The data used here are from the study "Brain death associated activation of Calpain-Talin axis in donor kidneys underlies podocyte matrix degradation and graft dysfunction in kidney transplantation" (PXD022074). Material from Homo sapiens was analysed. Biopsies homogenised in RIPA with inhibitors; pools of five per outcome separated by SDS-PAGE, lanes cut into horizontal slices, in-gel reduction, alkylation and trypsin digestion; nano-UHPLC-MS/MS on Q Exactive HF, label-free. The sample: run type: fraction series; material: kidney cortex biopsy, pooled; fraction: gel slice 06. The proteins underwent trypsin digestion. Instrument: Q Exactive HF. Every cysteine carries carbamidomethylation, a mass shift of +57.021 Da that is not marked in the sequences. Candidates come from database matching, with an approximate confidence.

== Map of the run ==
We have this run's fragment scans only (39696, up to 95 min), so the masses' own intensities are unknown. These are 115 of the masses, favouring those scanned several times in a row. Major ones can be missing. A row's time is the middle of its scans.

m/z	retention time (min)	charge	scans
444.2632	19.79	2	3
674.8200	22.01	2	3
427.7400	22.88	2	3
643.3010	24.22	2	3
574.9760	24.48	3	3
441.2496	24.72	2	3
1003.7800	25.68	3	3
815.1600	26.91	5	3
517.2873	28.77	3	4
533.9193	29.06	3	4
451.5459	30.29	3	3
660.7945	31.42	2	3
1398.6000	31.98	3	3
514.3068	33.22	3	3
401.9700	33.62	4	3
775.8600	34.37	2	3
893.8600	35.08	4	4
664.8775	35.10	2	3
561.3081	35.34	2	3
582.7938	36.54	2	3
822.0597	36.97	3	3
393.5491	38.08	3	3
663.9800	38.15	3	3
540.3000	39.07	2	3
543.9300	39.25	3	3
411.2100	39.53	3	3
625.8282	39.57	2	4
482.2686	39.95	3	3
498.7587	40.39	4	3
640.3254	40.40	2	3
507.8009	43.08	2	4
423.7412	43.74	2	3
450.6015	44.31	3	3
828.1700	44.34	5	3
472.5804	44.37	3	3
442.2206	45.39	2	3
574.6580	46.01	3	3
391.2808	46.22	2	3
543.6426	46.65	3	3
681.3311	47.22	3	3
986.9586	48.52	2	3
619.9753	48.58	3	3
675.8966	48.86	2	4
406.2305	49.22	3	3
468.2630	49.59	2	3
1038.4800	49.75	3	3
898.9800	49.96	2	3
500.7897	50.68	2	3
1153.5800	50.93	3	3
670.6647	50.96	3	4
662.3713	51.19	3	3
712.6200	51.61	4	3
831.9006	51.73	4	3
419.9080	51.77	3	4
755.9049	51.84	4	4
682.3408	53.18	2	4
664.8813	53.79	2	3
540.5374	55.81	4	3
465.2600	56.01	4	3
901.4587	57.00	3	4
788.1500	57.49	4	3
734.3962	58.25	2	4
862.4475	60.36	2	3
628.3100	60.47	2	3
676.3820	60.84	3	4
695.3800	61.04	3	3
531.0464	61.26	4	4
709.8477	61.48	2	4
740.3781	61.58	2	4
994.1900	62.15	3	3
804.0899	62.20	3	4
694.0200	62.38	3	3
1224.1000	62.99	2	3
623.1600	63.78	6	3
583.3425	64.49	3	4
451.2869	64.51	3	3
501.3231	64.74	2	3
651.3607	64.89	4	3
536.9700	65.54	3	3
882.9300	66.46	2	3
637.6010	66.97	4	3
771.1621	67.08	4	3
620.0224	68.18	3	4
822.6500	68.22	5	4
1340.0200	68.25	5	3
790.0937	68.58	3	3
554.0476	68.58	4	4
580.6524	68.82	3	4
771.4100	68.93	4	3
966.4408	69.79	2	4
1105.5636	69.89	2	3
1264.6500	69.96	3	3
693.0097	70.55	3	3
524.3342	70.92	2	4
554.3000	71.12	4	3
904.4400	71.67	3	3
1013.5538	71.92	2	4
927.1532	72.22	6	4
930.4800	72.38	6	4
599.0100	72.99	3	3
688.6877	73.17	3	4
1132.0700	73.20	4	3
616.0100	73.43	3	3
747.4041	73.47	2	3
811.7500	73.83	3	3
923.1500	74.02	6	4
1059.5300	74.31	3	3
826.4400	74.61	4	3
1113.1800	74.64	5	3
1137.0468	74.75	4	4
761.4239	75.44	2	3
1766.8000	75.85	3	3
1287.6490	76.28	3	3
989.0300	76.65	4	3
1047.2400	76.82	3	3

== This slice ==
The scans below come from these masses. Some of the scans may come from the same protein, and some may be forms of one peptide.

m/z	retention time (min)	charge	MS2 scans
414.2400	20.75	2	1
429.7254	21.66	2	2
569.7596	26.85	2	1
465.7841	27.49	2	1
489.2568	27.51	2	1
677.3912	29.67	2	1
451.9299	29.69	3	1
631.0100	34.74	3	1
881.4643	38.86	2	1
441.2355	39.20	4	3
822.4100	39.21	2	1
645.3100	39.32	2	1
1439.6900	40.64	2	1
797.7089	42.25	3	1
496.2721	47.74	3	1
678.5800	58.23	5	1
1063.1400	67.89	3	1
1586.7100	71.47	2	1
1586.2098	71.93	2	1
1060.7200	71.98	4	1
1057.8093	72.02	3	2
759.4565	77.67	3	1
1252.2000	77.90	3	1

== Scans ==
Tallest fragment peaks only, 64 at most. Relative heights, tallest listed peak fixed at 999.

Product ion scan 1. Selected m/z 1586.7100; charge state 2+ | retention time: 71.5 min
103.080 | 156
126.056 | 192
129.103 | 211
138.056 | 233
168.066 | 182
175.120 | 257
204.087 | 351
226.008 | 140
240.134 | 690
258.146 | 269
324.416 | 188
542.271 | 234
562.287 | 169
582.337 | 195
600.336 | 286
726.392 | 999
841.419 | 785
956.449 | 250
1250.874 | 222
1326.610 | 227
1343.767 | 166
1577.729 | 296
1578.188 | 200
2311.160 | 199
Top candidate: GSLVKDSQYEMDSEFEGELADDLAGFYR as its M+1 isotope [85%]
Protein: Aminopeptidase N (ANPEP, P15144)
Fragment ions: y1 (175.120), y4 (542.271), y6 (726.392), y7 (841.419), y8 (956.449), b3 (258.146), b6 (600.336), b3-H2O (240.134)

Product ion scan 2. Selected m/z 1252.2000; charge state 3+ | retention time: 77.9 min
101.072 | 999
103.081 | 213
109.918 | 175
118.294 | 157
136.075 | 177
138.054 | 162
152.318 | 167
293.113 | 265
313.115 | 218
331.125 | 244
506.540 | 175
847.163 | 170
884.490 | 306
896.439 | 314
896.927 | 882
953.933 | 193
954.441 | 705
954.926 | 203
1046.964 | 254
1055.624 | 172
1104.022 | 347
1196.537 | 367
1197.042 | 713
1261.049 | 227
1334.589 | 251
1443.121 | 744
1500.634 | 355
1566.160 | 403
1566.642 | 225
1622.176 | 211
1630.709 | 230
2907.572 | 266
Top candidate: DSQYEMDSEFEGELADDLAGFYRSEYMEGNVR as its M+2 isotope [45%]; or DSQYEMDSEFEGELADDLAGFYRSEYMEGN[Deamidated]VR as its M+1 isotope [10%]
Deamidation and a 13C precursor both add about 1 Da.
Protein: Aminopeptidase N (ANPEP, P15144), if the peptide is right
Fragment ions (first sequence): y16++ (953.933), y18++ (1046.964), y21++ (1196.537), y22++ (1261.049), y23++ (1334.589), b3 (331.125), b3-H2O (313.115), immonium Q (101.072), immonium Y (136.075), y16++ 13C (954.441), y21++ 13C (1197.042)

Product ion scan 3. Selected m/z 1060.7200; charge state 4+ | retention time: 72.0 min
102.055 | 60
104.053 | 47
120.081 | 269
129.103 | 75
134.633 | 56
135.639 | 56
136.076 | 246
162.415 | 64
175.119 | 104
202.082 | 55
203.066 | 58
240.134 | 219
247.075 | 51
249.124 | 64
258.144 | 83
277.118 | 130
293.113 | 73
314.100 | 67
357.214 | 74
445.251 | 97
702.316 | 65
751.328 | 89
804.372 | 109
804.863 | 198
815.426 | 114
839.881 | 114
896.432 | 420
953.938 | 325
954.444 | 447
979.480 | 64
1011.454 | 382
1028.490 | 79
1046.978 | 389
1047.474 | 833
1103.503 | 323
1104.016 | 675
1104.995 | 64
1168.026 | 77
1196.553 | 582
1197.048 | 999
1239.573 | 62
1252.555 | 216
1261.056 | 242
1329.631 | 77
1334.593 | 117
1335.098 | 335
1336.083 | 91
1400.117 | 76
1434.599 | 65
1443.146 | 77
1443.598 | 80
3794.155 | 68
Top candidate: GSLVKDSQYEMDSEFEGELADDLAGFYRSEYMEGNVR as its M+3 isotope [80%]; or GSLVKDSQ[Deamidated]YEMDSEFEGELADDLAGFYRSEYMEGNVR as its M+2 isotope [10%]
Deamidation and a 13C precursor both add about 1 Da.
Protein: Aminopeptidase N (ANPEP, P15144)
Fragment ions (first sequence): y1 (175.119), y4 (445.251), y11++ (702.316), y13++ (804.372), y14++ (839.881), y15++ (896.432), y16++ (953.938), y17++ (1011.454), y18++ (1046.978), y19++ (1103.503), y20++ (1168.026), y21++ (1196.553), y22++ (1261.056), y23++ (1334.593), b3 (258.144), b4 (357.214), b8 (815.426), y22-NH3++ (1252.555), b3-H2O (240.134), b25-H2O++ (1335.098), internal DS (203.066), internal MD (247.075), internal EF-CO (249.124), internal EF (277.118), internal YE (293.113), immonium E (102.055), immonium M (104.053), immonium F (120.081), immonium Y (136.076), y16++ 13C (954.444), y18++ 13C (1047.474), y21++ 13C (1197.048)

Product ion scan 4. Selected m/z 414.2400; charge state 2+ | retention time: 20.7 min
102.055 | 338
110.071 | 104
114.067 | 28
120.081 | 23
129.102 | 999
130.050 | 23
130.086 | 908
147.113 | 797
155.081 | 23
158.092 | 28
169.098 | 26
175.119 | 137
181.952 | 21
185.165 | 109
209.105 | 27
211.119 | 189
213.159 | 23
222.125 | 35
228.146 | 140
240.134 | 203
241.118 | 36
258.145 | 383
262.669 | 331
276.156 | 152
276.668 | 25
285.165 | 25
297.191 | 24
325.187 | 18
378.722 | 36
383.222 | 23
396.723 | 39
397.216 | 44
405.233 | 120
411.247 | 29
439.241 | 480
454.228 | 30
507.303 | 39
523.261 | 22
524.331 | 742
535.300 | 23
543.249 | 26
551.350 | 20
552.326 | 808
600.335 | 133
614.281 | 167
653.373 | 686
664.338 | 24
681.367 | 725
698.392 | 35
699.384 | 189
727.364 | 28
Top candidate: ARGPGLEK [99%]
Protein: Filamin-A (FLNA, P21333)
Fragment ions: y1 (147.113), y2 (276.156), y6 (600.335), y7++ (378.722), b2 (228.146), b3 (285.165), b5 (439.241), b6 (552.326), b6++ (276.668), b7 (681.367), y1-H2O (129.102), y1-NH3 (130.086), y2-H2O (258.145), b2-NH3 (211.119), b6-NH3 (535.300), b7-NH3 (664.338), a5 (411.247), a6 (524.331), a7 (653.373), p-H2O++ (405.233), internal GP (155.081), internal GPGL (325.187), immonium E (102.055)

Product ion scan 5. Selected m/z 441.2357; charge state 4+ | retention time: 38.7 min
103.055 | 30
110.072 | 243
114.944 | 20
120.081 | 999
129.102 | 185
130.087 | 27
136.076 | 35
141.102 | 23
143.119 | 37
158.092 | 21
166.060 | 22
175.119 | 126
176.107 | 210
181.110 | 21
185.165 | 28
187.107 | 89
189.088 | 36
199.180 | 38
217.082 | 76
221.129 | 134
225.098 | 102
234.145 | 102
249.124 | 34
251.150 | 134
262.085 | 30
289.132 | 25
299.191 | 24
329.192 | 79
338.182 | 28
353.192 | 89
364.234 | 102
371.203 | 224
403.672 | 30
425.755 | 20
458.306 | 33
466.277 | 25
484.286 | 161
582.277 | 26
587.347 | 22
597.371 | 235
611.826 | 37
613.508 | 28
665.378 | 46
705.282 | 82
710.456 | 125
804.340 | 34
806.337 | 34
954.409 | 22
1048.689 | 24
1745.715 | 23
Top candidate: FTCKEATDVIIIHSK [90%]
Protein: Aminopeptidase N (ANPEP, P15144)
Fragment ions: y2 (234.145), y3 (371.203), y4 (484.286), y5 (597.371), y5++ (299.191), y6 (710.456), b2 (249.124), y1-H2O (129.102), y1-NH3 (130.087), y3-H2O (353.192), y4-H2O (466.277), a2 (221.129), internal TD-CO (189.088), internal TD (217.082), internal HS (225.098), internal IH (251.150), internal TC (262.085), internal CK (289.132), internal IHS (338.182), internal IIH (364.234), immonium H (110.072), immonium F (120.081)

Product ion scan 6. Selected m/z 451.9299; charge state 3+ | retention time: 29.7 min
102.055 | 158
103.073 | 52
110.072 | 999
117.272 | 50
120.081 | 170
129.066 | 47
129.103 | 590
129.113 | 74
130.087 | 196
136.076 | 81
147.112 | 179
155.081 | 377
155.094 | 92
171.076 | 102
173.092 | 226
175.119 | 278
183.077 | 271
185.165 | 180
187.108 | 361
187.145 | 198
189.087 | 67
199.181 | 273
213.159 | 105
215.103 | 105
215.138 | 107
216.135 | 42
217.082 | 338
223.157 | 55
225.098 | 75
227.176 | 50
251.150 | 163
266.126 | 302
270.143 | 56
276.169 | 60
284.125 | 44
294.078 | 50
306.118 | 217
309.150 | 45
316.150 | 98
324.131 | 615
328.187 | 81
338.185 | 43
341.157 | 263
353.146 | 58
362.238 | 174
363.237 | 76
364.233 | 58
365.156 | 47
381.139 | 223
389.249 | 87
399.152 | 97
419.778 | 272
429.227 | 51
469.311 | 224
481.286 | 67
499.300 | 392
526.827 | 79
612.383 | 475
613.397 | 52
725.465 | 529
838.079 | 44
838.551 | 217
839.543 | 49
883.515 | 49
Top candidate: EATDVIIIHSKK [99%]
Protein: Aminopeptidase N (ANPEP, P15144)
Fragment ions: y1 (147.112), y3 (362.238), y4 (499.300), y5 (612.383), y6 (725.465), y6++ (363.237), y7 (838.551), y7++ (419.778), y8++ (469.311), y9++ (526.827), y1-H2O (129.103), y1-NH3 (130.087), y4-H2O (481.286), b2-H2O (183.077), b3-H2O (284.125), b4-H2O (399.152), a1 (102.055), a2 (173.092), internal VI-CO (185.165), internal DV-CO (187.108), internal TD-CO (189.087), internal II-CO (199.181), internal VI (213.159), internal DV (215.103), internal SK (216.135), internal TD (217.082), internal IH-CO (223.157), internal HS (225.098), internal II (227.176), internal IH (251.150), internal TDV (316.150), internal DVI (328.187), internal IIH (364.233), immonium H (110.072)

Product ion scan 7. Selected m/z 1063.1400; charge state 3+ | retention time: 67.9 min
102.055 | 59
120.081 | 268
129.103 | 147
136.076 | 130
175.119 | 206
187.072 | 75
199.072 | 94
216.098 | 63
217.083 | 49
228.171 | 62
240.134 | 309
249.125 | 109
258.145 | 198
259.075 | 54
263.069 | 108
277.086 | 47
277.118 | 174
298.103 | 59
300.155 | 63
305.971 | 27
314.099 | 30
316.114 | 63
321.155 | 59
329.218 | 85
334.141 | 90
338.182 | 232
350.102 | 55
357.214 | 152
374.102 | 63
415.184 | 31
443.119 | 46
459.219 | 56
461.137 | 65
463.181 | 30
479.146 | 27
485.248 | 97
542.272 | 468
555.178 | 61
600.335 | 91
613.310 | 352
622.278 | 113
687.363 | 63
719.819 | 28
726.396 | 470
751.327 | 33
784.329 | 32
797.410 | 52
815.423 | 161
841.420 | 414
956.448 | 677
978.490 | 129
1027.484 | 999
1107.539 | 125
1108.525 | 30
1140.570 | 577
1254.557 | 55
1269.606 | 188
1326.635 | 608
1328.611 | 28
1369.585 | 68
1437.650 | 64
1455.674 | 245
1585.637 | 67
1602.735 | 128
Top candidate: GSLVKDSQYEM[Oxidation]DSEFEGELADDLAGFYR [99%]
Protein: Aminopeptidase N (ANPEP, P15144)
Fragment ions: y1 (175.119), y2 (338.182), y3 (485.248), y4 (542.272), y5 (613.310), y6 (726.396), y7 (841.420), y8 (956.448), y9 (1027.484), y10 (1140.570), y11 (1269.606), y12 (1326.635), y13 (1455.674), y14 (1602.735), b3 (258.145), b4 (357.214), b6 (600.335), b7 (687.363), b8 (815.423), b9 (978.490), b10 (1107.539), b11 (1254.557), b12 (1369.585), y2-NH3 (321.155), y13-H2O (1437.650), b3-H2O (240.134), b8-H2O (797.410), b13-H2O++ (719.819), b14-H2O++ (784.329), a4 (329.218), internal EG (187.072), internal SE-H2O (199.072), internal SQ (216.098), internal SE (217.083), internal VK (228.171), internal EF-CO (249.125), internal EM[Oxidation]-H2O (259.075), internal M[Oxidation]D (263.069), internal EM[Oxidation] (277.086), internal EF (277.118), internal EGE-H2O (298.103), internal GEL (300.155), internal EGE (316.114), internal FEG (334.141), internal M[Oxidation]DS (350.102), internal LADD (415.184), internal KDSQ (459.219), internal EFEG (463.181), internal EM[Oxidation]DS (479.146), internal YEM[Oxidation]D (555.178), immonium E (102.055), immonium F (120.081), immonium Y (136.076)

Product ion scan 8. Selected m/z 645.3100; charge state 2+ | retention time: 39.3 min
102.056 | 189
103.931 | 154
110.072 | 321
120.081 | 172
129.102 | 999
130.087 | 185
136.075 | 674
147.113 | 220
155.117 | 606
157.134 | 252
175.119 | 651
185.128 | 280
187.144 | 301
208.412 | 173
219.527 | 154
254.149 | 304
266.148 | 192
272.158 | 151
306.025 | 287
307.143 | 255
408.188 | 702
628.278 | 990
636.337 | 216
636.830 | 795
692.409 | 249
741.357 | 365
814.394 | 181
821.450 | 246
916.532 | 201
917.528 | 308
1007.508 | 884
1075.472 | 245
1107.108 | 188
Top candidate: ITGNYLGYTCK [90%]
Protein: KN motif and ankyrin repeat domain-containing protein 1 (KANK1, Q14678)
Fragment ions: y1 (147.113), y2 (307.143), y3 (408.188), y5 (628.278), y6 (741.357), y9 (1075.472), b3 (272.158), y1-H2O (129.102), y1-NH3 (130.087), b3-H2O (254.149), a2 (187.144), immonium Y (136.075)

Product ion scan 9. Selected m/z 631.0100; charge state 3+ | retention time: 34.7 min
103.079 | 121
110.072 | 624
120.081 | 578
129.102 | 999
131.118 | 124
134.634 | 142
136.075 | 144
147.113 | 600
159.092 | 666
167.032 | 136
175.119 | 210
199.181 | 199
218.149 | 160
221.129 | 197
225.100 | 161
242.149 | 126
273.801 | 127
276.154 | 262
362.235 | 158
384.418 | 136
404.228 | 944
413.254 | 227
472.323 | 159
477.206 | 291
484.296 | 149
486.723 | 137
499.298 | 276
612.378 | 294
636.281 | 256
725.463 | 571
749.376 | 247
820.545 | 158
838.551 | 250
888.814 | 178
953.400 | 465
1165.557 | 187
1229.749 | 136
Top candidate: FTCKEATDVIIIHSKK as its M+1 isotope [90%]
Protein: Aminopeptidase N (ANPEP, P15144)
Fragment ions: y1 (147.113), y3 (362.235), y4 (499.298), y5 (612.378), y6 (725.463), y7 (838.551), b8 (953.400), b8++ (477.206), b10 (1165.557), y1-H2O (129.102), y7-H2O (820.545), a2 (221.129), internal HS (225.100), immonium H (110.072), immonium F (120.081)

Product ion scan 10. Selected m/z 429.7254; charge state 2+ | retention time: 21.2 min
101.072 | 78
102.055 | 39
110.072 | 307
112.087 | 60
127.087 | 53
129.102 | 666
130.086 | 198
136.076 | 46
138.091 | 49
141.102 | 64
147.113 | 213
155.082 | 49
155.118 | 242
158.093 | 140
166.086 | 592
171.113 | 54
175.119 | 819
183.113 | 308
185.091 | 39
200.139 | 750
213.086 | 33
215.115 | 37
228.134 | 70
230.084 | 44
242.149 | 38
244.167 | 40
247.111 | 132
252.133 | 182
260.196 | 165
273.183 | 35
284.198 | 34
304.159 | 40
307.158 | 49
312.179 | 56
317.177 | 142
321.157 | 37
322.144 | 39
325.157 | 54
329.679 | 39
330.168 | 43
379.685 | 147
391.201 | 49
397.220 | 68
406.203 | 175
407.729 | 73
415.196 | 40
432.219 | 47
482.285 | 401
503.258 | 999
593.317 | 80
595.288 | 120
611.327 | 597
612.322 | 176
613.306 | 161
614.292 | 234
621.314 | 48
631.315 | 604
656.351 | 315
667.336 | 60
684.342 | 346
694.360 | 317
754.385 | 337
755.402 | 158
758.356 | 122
Top candidate: NLQAQER [98%]
Protein: Maestro heat-like repeat-containing protein family member 1 (MROH1, Q8NDA8)
Fragment ions: y1 (175.119), y2 (304.159), y3 (432.219), y4 (503.258), y4++ (252.133), y5 (631.315), b2 (228.134), y1-NH3 (158.093), y3-NH3 (415.196), y5-H2O (613.306), y5-NH3 (614.292), y5-H2O++ (307.158), a2 (200.139), immonium Q (101.072), immonium E (102.055), immonium R-NH3 (112.087)

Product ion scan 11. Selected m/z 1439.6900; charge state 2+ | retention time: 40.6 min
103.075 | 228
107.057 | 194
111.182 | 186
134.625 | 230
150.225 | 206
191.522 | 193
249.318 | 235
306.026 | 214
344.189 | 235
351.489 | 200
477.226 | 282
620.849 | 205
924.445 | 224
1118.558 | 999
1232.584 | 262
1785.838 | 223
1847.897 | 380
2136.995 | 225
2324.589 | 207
Top candidate: NANSSPVASTTPSASATTNPASATTLDQSK as its M+1 isotope [45%]; or N[Deamidated]ANSSPVASTTPSASATTNPASATTLDQSK [10%]; or NAN[Deamidated]SSPVASTTPSASATTNPASATTLDQSK [5%]
Deamidation and a 13C precursor both add about 1 Da.
Protein: Aminopeptidase N (ANPEP, P15144), if the peptide is right
Fragment ions (first sequence): y4 (477.226), y11 (1118.558), y19 (1847.897), y19++ (924.445), y22 (2136.995), y3-H2O (344.189)

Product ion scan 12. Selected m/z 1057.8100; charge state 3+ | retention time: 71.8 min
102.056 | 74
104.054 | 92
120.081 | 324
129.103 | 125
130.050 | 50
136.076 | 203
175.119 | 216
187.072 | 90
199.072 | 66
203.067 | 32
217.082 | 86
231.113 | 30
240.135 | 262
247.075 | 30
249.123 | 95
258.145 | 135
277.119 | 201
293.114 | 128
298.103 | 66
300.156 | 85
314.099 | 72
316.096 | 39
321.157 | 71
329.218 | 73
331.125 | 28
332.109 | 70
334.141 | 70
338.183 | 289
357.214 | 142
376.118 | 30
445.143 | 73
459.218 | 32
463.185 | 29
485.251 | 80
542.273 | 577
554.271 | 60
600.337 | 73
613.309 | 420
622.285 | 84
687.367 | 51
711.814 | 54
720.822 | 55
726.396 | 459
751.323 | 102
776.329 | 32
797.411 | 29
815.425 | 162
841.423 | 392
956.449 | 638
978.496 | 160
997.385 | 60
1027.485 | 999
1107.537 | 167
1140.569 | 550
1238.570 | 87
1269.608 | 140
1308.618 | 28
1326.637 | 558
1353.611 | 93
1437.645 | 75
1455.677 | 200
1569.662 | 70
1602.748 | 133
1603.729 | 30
Compared with scan 7, the neutral mass is about 15.99 Da lighter. Shared peaks include that scan's y7, y8, y9, y10, y11, y12, y13 and y14. Moved by the same mass: that scan's b11 to 1238.570, b12 to 1353.611.
Top candidate: GSLVKDSQYEMDSEFEGELADDLAGFYR [99%]
Protein: Aminopeptidase N (ANPEP, P15144)
Fragment ions: y1 (175.119), y2 (338.183), y3 (485.251), y4 (542.273), y5 (613.309), y6 (726.396), y7 (841.423), y8 (956.449), y9 (1027.485), y10 (1140.569), y11 (1269.608), y12 (1326.637), y13 (1455.677), y14 (1602.748), b3 (258.145), b4 (357.214), b6 (600.337), b7 (687.367), b8 (815.425), b9 (978.496), b10 (1107.537), b10++ (554.271), b11 (1238.570), b12 (1353.611), b13++ (720.822), b14 (1569.662), y2-NH3 (321.157), y12-H2O (1308.618), b3-H2O (240.135), b8-H2O (797.411), b13-H2O++ (711.814), b14-H2O++ (776.329), a4 (329.218), internal EG (187.072), internal SE-H2O (199.072), internal DS (203.067), internal SE (217.082), internal MD (247.075), internal EF-CO (249.123), internal EF (277.119), internal YE (293.114), internal GEL (300.156), internal DSE-H2O (314.099), internal DSQ (331.125), internal DSE (332.109), internal FEG (334.141), internal EMD (376.118), internal KDSQ (459.218), internal EFEG (463.185), immonium E (102.056), immonium M (104.054), immonium F (120.081), immonium Y (136.076)

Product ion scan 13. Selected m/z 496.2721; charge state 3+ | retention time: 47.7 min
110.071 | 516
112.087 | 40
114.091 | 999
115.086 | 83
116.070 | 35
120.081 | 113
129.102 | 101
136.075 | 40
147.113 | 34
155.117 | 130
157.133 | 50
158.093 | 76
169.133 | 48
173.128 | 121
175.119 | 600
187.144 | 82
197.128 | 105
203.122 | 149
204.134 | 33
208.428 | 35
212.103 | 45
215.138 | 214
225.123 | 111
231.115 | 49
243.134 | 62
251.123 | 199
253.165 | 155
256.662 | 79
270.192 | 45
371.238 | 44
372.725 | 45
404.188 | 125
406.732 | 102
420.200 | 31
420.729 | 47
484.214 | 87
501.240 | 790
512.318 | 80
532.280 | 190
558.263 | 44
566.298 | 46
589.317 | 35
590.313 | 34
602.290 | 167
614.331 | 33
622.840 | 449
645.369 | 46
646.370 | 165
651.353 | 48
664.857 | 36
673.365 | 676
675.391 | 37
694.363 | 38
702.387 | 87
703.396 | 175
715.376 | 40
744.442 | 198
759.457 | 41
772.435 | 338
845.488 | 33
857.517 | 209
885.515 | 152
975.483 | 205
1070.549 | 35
Top candidate: [Acetyl]-VTLRPYLTPNDR [85%]
Protein: Aminopeptidase N (ANPEP, P15144)
Fragment ions: y1 (175.119), y3 (404.188), y4 (501.240), y4++ (251.123), y5 (602.290), y6 (715.376), y8 (975.483), y9++ (566.298), y10++ (622.840), y11++ (673.365), b2 (243.134), b4 (512.318), b4++ (256.662), b6 (772.435), b7 (885.515), y1-NH3 (158.093), y4-NH3 (484.214), y10-NH3++ (614.331), y11-NH3++ (664.857), b2-H2O (225.123), a1 (114.091), a2 (215.138), a6 (744.442), a7 (857.517), internal PN (212.103), internal LR (270.192), internal TLR (371.238), immonium R-NH3 (112.087), immonium Y (136.075)

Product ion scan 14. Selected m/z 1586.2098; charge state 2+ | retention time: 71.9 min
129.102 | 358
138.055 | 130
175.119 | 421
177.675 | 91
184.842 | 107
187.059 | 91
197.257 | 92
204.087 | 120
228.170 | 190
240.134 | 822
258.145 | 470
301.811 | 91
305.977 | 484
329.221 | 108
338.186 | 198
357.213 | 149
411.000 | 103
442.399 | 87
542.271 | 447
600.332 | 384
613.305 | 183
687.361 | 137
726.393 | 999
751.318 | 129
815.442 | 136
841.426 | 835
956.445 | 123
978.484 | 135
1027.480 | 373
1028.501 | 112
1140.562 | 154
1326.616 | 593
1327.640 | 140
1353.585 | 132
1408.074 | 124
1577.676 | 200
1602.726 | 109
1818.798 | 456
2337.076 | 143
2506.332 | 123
Same neutral mass as scan 12, in a different charge state and at about the same time. The peaks in common include that scan's y5, y6, y7, y8, y9, y10, y12 and y14.
Top candidate: GSLVKDSQYEMDSEFEGELADDLAGFYR [99%]
Protein: Aminopeptidase N (ANPEP, P15144)
Fragment ions: y1 (175.119), y2 (338.186), y4 (542.271), y5 (613.305), y6 (726.393), y7 (841.426), y8 (956.445), y9 (1027.480), y10 (1140.562), y12 (1326.616), y14 (1602.726), y16 (1818.798), b3 (258.145), b4 (357.213), b6 (600.332), b7 (687.361), b8 (815.442), b9 (978.484), b12 (1353.585), b3-H2O (240.134), p-NH3++ (1577.676), internal VK (228.170)

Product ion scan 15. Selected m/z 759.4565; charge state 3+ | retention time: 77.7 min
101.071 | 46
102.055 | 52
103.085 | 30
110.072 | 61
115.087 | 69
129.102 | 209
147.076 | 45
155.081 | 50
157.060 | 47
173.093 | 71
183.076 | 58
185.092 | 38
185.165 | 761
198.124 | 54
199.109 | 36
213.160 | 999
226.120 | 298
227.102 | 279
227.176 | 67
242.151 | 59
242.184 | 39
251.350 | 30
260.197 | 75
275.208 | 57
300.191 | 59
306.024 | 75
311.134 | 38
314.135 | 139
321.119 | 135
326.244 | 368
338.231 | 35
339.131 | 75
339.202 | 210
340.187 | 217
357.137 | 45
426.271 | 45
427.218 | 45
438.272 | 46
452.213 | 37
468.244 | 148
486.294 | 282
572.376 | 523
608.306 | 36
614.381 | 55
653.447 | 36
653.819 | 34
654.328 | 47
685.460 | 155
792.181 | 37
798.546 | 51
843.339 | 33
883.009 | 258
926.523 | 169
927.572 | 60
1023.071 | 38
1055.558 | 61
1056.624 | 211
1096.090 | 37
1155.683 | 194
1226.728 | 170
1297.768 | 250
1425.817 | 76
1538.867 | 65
Top candidate: VLLVSPELQAAVEEILPSLKK [99%]
Protein: Long-chain fatty acid transport protein 2 (SLC27A2, O14975)
Fragment ions: y2 (275.208), y5 (572.376), y6 (685.460), y7 (798.546), y8 (927.572), y9 (1056.624), y10 (1155.683), y11 (1226.728), y12 (1297.768), y13 (1425.817), y16++ (883.009), y17++ (926.523), b2 (213.160), b3 (326.244), y1-H2O (129.102), a2 (185.165), internal SP (185.092), internal PE-CO (199.109), internal PE (227.102), internal LL (227.176), internal LQ (242.151), internal LK (242.184), internal LVS (300.191), internal SPE (314.135), internal PEL (340.187), internal PSLK (426.271), internal SPEL (427.218), internal PELQ (468.244), immonium Q (101.071), immonium E (102.055)

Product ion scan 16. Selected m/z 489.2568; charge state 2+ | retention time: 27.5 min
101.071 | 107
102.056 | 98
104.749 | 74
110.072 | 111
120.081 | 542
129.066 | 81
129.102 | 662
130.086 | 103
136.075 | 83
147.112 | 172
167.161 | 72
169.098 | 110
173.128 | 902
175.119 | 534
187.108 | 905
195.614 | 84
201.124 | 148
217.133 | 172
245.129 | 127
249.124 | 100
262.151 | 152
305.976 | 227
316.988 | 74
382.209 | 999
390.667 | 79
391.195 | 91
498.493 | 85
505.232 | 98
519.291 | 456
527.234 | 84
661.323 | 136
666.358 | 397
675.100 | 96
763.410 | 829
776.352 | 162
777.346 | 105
Top candidate: DVPFKESR [99%]
Protein: Maestro heat-like repeat-containing protein family member 1 (MROH1, Q8NDA8)
Fragment ions: y1 (175.119), y2 (262.151), y3 (391.195), y4 (519.291), y5 (666.358), y6 (763.410), y6++ (382.209), a2 (187.108), internal PF-CO (217.133), internal PF (245.129), immonium E (102.056), immonium F (120.081)

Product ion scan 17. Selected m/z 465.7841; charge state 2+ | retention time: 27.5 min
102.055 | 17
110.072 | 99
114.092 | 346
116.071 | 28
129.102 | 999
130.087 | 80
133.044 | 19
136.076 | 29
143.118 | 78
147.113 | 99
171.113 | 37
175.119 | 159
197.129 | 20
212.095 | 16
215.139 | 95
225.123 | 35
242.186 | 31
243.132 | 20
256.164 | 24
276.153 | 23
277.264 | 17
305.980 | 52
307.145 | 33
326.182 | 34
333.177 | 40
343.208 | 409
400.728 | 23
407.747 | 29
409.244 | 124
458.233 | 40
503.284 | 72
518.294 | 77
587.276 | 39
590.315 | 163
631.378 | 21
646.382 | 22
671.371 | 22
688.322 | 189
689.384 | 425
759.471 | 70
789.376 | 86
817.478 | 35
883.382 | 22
Top candidate: IKVSGLGEK [99%]
Protein: Filamin-A (FLNA, P21333)
Fragment ions: y1 (147.113), y2 (276.153), y3 (333.177), y5 (503.284), y6 (590.315), y7 (689.384), y8 (817.478), y8++ (409.244), b2 (242.186), y1-H2O (129.102), y1-NH3 (130.087), y7-H2O (671.371), y8-NH3++ (400.728), immonium E (102.055)

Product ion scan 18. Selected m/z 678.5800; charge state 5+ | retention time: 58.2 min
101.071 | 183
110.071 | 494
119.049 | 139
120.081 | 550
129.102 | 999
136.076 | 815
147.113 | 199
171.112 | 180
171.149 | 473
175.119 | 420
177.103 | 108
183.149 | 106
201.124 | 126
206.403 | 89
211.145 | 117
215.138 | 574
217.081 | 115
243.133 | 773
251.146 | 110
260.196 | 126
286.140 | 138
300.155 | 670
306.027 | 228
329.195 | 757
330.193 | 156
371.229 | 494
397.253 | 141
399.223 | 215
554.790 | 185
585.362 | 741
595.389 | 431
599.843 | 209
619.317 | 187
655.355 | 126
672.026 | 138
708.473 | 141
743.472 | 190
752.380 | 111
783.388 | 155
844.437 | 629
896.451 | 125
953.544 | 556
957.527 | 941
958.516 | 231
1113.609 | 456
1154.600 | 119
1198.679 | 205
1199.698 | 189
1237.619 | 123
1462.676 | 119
Top candidate: VVLRGVGGSQPPDIDKTELVEPTEYLVVHLK as its M+1 isotope [60%]
Protein: Aminopeptidase N (ANPEP, P15144), if the peptide is right
Fragment ions: y1 (147.113), y2 (260.196), y3 (397.253), y5 (595.389), y6 (708.473), y10 (1198.679), y10++ (599.843), b10 (953.544), y1-H2O (129.102), y11-H2O++ (655.355), a2 (171.149), immonium Q (101.071), immonium H (110.071), immonium Y (136.076)

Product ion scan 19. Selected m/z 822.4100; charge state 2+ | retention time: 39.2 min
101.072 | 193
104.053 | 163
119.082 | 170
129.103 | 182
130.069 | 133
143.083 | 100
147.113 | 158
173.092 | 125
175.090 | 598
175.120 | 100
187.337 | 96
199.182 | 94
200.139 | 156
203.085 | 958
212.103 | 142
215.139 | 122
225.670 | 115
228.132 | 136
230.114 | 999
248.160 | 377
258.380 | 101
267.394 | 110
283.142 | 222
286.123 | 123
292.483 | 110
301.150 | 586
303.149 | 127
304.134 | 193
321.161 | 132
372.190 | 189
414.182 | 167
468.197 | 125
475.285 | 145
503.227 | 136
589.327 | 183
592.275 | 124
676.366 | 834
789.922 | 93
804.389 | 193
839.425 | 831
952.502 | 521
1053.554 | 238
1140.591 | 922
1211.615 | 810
Top candidate: no peptide assigned
Several fragments fit a peptide of similar m/z: MATQASTLYSNNITK, charge 2, m/z 821.91; its peaks: y1 (147.113), b2 (203.085), y2 (248.160), b3 (304.134), y4 (475.285), b5 (503.227), y5 (589.327), y6 (676.366), b8 (804.389), y7 (839.425), y9 (1053.554), y10 (1140.591)

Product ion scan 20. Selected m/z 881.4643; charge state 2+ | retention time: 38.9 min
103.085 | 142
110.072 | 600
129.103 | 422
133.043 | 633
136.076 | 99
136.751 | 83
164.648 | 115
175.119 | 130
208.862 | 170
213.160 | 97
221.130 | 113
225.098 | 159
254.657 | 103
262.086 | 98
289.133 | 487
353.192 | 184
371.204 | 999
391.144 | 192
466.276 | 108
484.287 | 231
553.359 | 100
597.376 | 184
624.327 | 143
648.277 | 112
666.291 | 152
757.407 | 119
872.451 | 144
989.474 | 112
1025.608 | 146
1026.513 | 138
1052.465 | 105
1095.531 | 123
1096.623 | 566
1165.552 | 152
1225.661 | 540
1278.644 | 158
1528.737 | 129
Same neutral mass as scan 5, at another charge and at about the same time. Recurring here: that scan's y3, y4 and y5.
Top candidate: FTCKEATDVIIIHSK [99%]
Protein: Aminopeptidase N (ANPEP, P15144)
Fragment ions: y3 (371.204), y4 (484.287), y5 (597.376), y9 (1025.608), y10 (1096.623), y11 (1225.661), y13++ (757.407), b5 (666.291), b9 (1052.465), b10 (1165.552), b11 (1278.644), y1-H2O (129.103), y3-H2O (353.192), y4-H2O (466.276), b3-H2O (391.144), b5-H2O (648.277), a2 (221.130), p-H2O++ (872.451), internal VI (213.160), internal HS (225.098), internal TC (262.086), internal CK (289.133), immonium H (110.072), immonium C(cam) (133.043)

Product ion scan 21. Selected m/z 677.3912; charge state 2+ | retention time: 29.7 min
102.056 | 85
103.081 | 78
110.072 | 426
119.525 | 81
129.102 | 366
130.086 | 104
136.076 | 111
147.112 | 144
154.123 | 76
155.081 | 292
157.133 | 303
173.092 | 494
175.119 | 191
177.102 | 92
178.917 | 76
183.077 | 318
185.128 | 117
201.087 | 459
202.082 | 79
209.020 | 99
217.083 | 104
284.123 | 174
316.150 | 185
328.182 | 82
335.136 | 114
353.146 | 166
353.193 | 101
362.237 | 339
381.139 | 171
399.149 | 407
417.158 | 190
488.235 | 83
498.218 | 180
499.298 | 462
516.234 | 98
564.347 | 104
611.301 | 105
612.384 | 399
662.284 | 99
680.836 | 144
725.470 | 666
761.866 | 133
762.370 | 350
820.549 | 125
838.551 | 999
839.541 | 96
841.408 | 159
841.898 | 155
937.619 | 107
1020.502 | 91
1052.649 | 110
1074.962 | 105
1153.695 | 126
The same neutral mass as scan 6, at another charge and at about the same time. The peaks in common include that scan's y1, y3, y4, y5, y6 and y7.
Top candidate: EATDVIIIHSKK [99%]
Protein: Aminopeptidase N (ANPEP, P15144)
Fragment ions: y1 (147.112), y3 (362.237), y4 (499.298), y5 (612.384), y6 (725.470), y7 (838.551), y8 (937.619), y9 (1052.649), y10 (1153.695), b2 (201.087), b4 (417.158), b5 (516.234), y1-H2O (129.102), y1-NH3 (130.086), y7-H2O (820.549), b2-H2O (183.077), b3-H2O (284.123), b4-H2O (399.149), b5-H2O (498.218), b6-H2O (611.301), a1 (102.056), a2 (173.092), a5 (488.235), internal TD (217.083), internal TDV (316.150), internal HSK (353.193), immonium H (110.072)

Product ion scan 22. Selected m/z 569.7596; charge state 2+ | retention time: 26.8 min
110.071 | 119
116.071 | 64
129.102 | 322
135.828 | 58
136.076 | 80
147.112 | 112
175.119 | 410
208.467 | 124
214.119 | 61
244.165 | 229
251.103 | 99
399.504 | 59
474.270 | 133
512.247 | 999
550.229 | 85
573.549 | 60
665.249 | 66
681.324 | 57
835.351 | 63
Top candidate: DYRDDVAER [99%]
Protein: Maestro heat-like repeat-containing protein family member 1 (MROH1, Q8NDA8)
Fragment ions: y1 (175.119), y4 (474.270), y8++ (512.247), b4 (550.229), b5 (665.249), b7 (835.351), a2 (251.103), immonium Y (136.076)

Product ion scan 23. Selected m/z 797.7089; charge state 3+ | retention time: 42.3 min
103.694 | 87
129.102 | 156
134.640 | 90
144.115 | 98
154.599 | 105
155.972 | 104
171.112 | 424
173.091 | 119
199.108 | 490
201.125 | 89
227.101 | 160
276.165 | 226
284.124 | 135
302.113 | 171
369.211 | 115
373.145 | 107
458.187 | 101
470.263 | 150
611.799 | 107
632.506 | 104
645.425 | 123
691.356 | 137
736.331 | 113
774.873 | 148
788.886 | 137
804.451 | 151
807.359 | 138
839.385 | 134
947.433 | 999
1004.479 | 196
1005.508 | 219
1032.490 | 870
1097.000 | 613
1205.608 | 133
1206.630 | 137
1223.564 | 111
Top candidate: TPEGISEEQRSQELAAMEETR [90%]
Protein: Pleckstrin homology-like domain family B member 2 (PHLDB2, Q86SQ0)
Fragment ions: y2 (276.165), y6 (736.331), y7 (807.359), y13++ (774.873), y14++ (839.385), y16++ (947.433), y18++ (1032.490), y19++ (1097.000), b2 (199.108), a2 (171.112), internal PE (227.101), internal PEG (284.124)

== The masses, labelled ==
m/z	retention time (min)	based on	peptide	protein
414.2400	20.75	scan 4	ARGPGLEK	FLNA
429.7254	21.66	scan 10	NLQAQER	MROH1
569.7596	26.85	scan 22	DYRDDVAER	MROH1
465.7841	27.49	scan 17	IKVSGLGEK	FLNA
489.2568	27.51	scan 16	DVPFKESR	MROH1
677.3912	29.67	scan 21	EATDVIIIHSKK	ANPEP
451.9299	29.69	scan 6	EATDVIIIHSKK	ANPEP
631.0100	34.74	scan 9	FTCKEATDVIIIHSKK as its M+1 isotope	ANPEP
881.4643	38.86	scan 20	FTCKEATDVIIIHSK	ANPEP
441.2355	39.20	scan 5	FTCKEATDVIIIHSK	ANPEP
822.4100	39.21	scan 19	unknown	-
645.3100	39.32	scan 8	ITGNYLGYTCK	KANK1
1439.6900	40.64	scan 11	NANSSPVASTTPSASATTNPASATTLDQSK as its M+1 isotope (only a guess)	ANPEP, if the peptide is right
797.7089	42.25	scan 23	TPEGISEEQRSQELAAMEETR	PHLDB2
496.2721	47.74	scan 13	[Acetyl]-VTLRPYLTPNDR	ANPEP
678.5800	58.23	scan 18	VVLRGVGGSQPPDIDKTELVEPTEYLVVHLK as its M+1 isotope (uncertain)	ANPEP, if the peptide is right
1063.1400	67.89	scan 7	GSLVKDSQYEM[Oxidation]DSEFEGELADDLAGFYR	ANPEP
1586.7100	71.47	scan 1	GSLVKDSQYEMDSEFEGELADDLAGFYR as its M+1 isotope	ANPEP
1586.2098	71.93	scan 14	GSLVKDSQYEMDSEFEGELADDLAGFYR	ANPEP
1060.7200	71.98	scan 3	GSLVKDSQYEMDSEFEGELADDLAGFYRSEYMEGNVR as its M+3 isotope (uncertain)	ANPEP
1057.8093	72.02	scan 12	GSLVKDSQYEMDSEFEGELADDLAGFYR	ANPEP
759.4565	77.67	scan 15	VLLVSPELQAAVEEILPSLKK	SLC27A2
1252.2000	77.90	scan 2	DSQYEMDSEFEGELADDLAGFYRSEYMEGNVR as its M+2 isotope (only a guess)	ANPEP, if the peptide is right

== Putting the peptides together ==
- Scans 1, 3, 5, 6, 7, 9, 12, 13, 14, 20 and 21: 6 peptides of Aminopeptidase N (ANPEP, P15144). These scans cover residues 87-98, 111-126 and 168-204 of its 967 residues. Scans 2, 11 and 18 may belong here too.
- Scans 4 and 17: 2 peptides of Filamin-A (FLNA, P21333). These scans cover residues 677-684 and 974-982 of its 2647 residues.
- Scans 10, 16 and 22: 3 peptides of Maestro heat-like repeat-containing protein family member 1 (MROH1, Q8NDA8). These scans cover residues 1007-1015, 1173-1180 and 1242-1248 of its 1641 residues.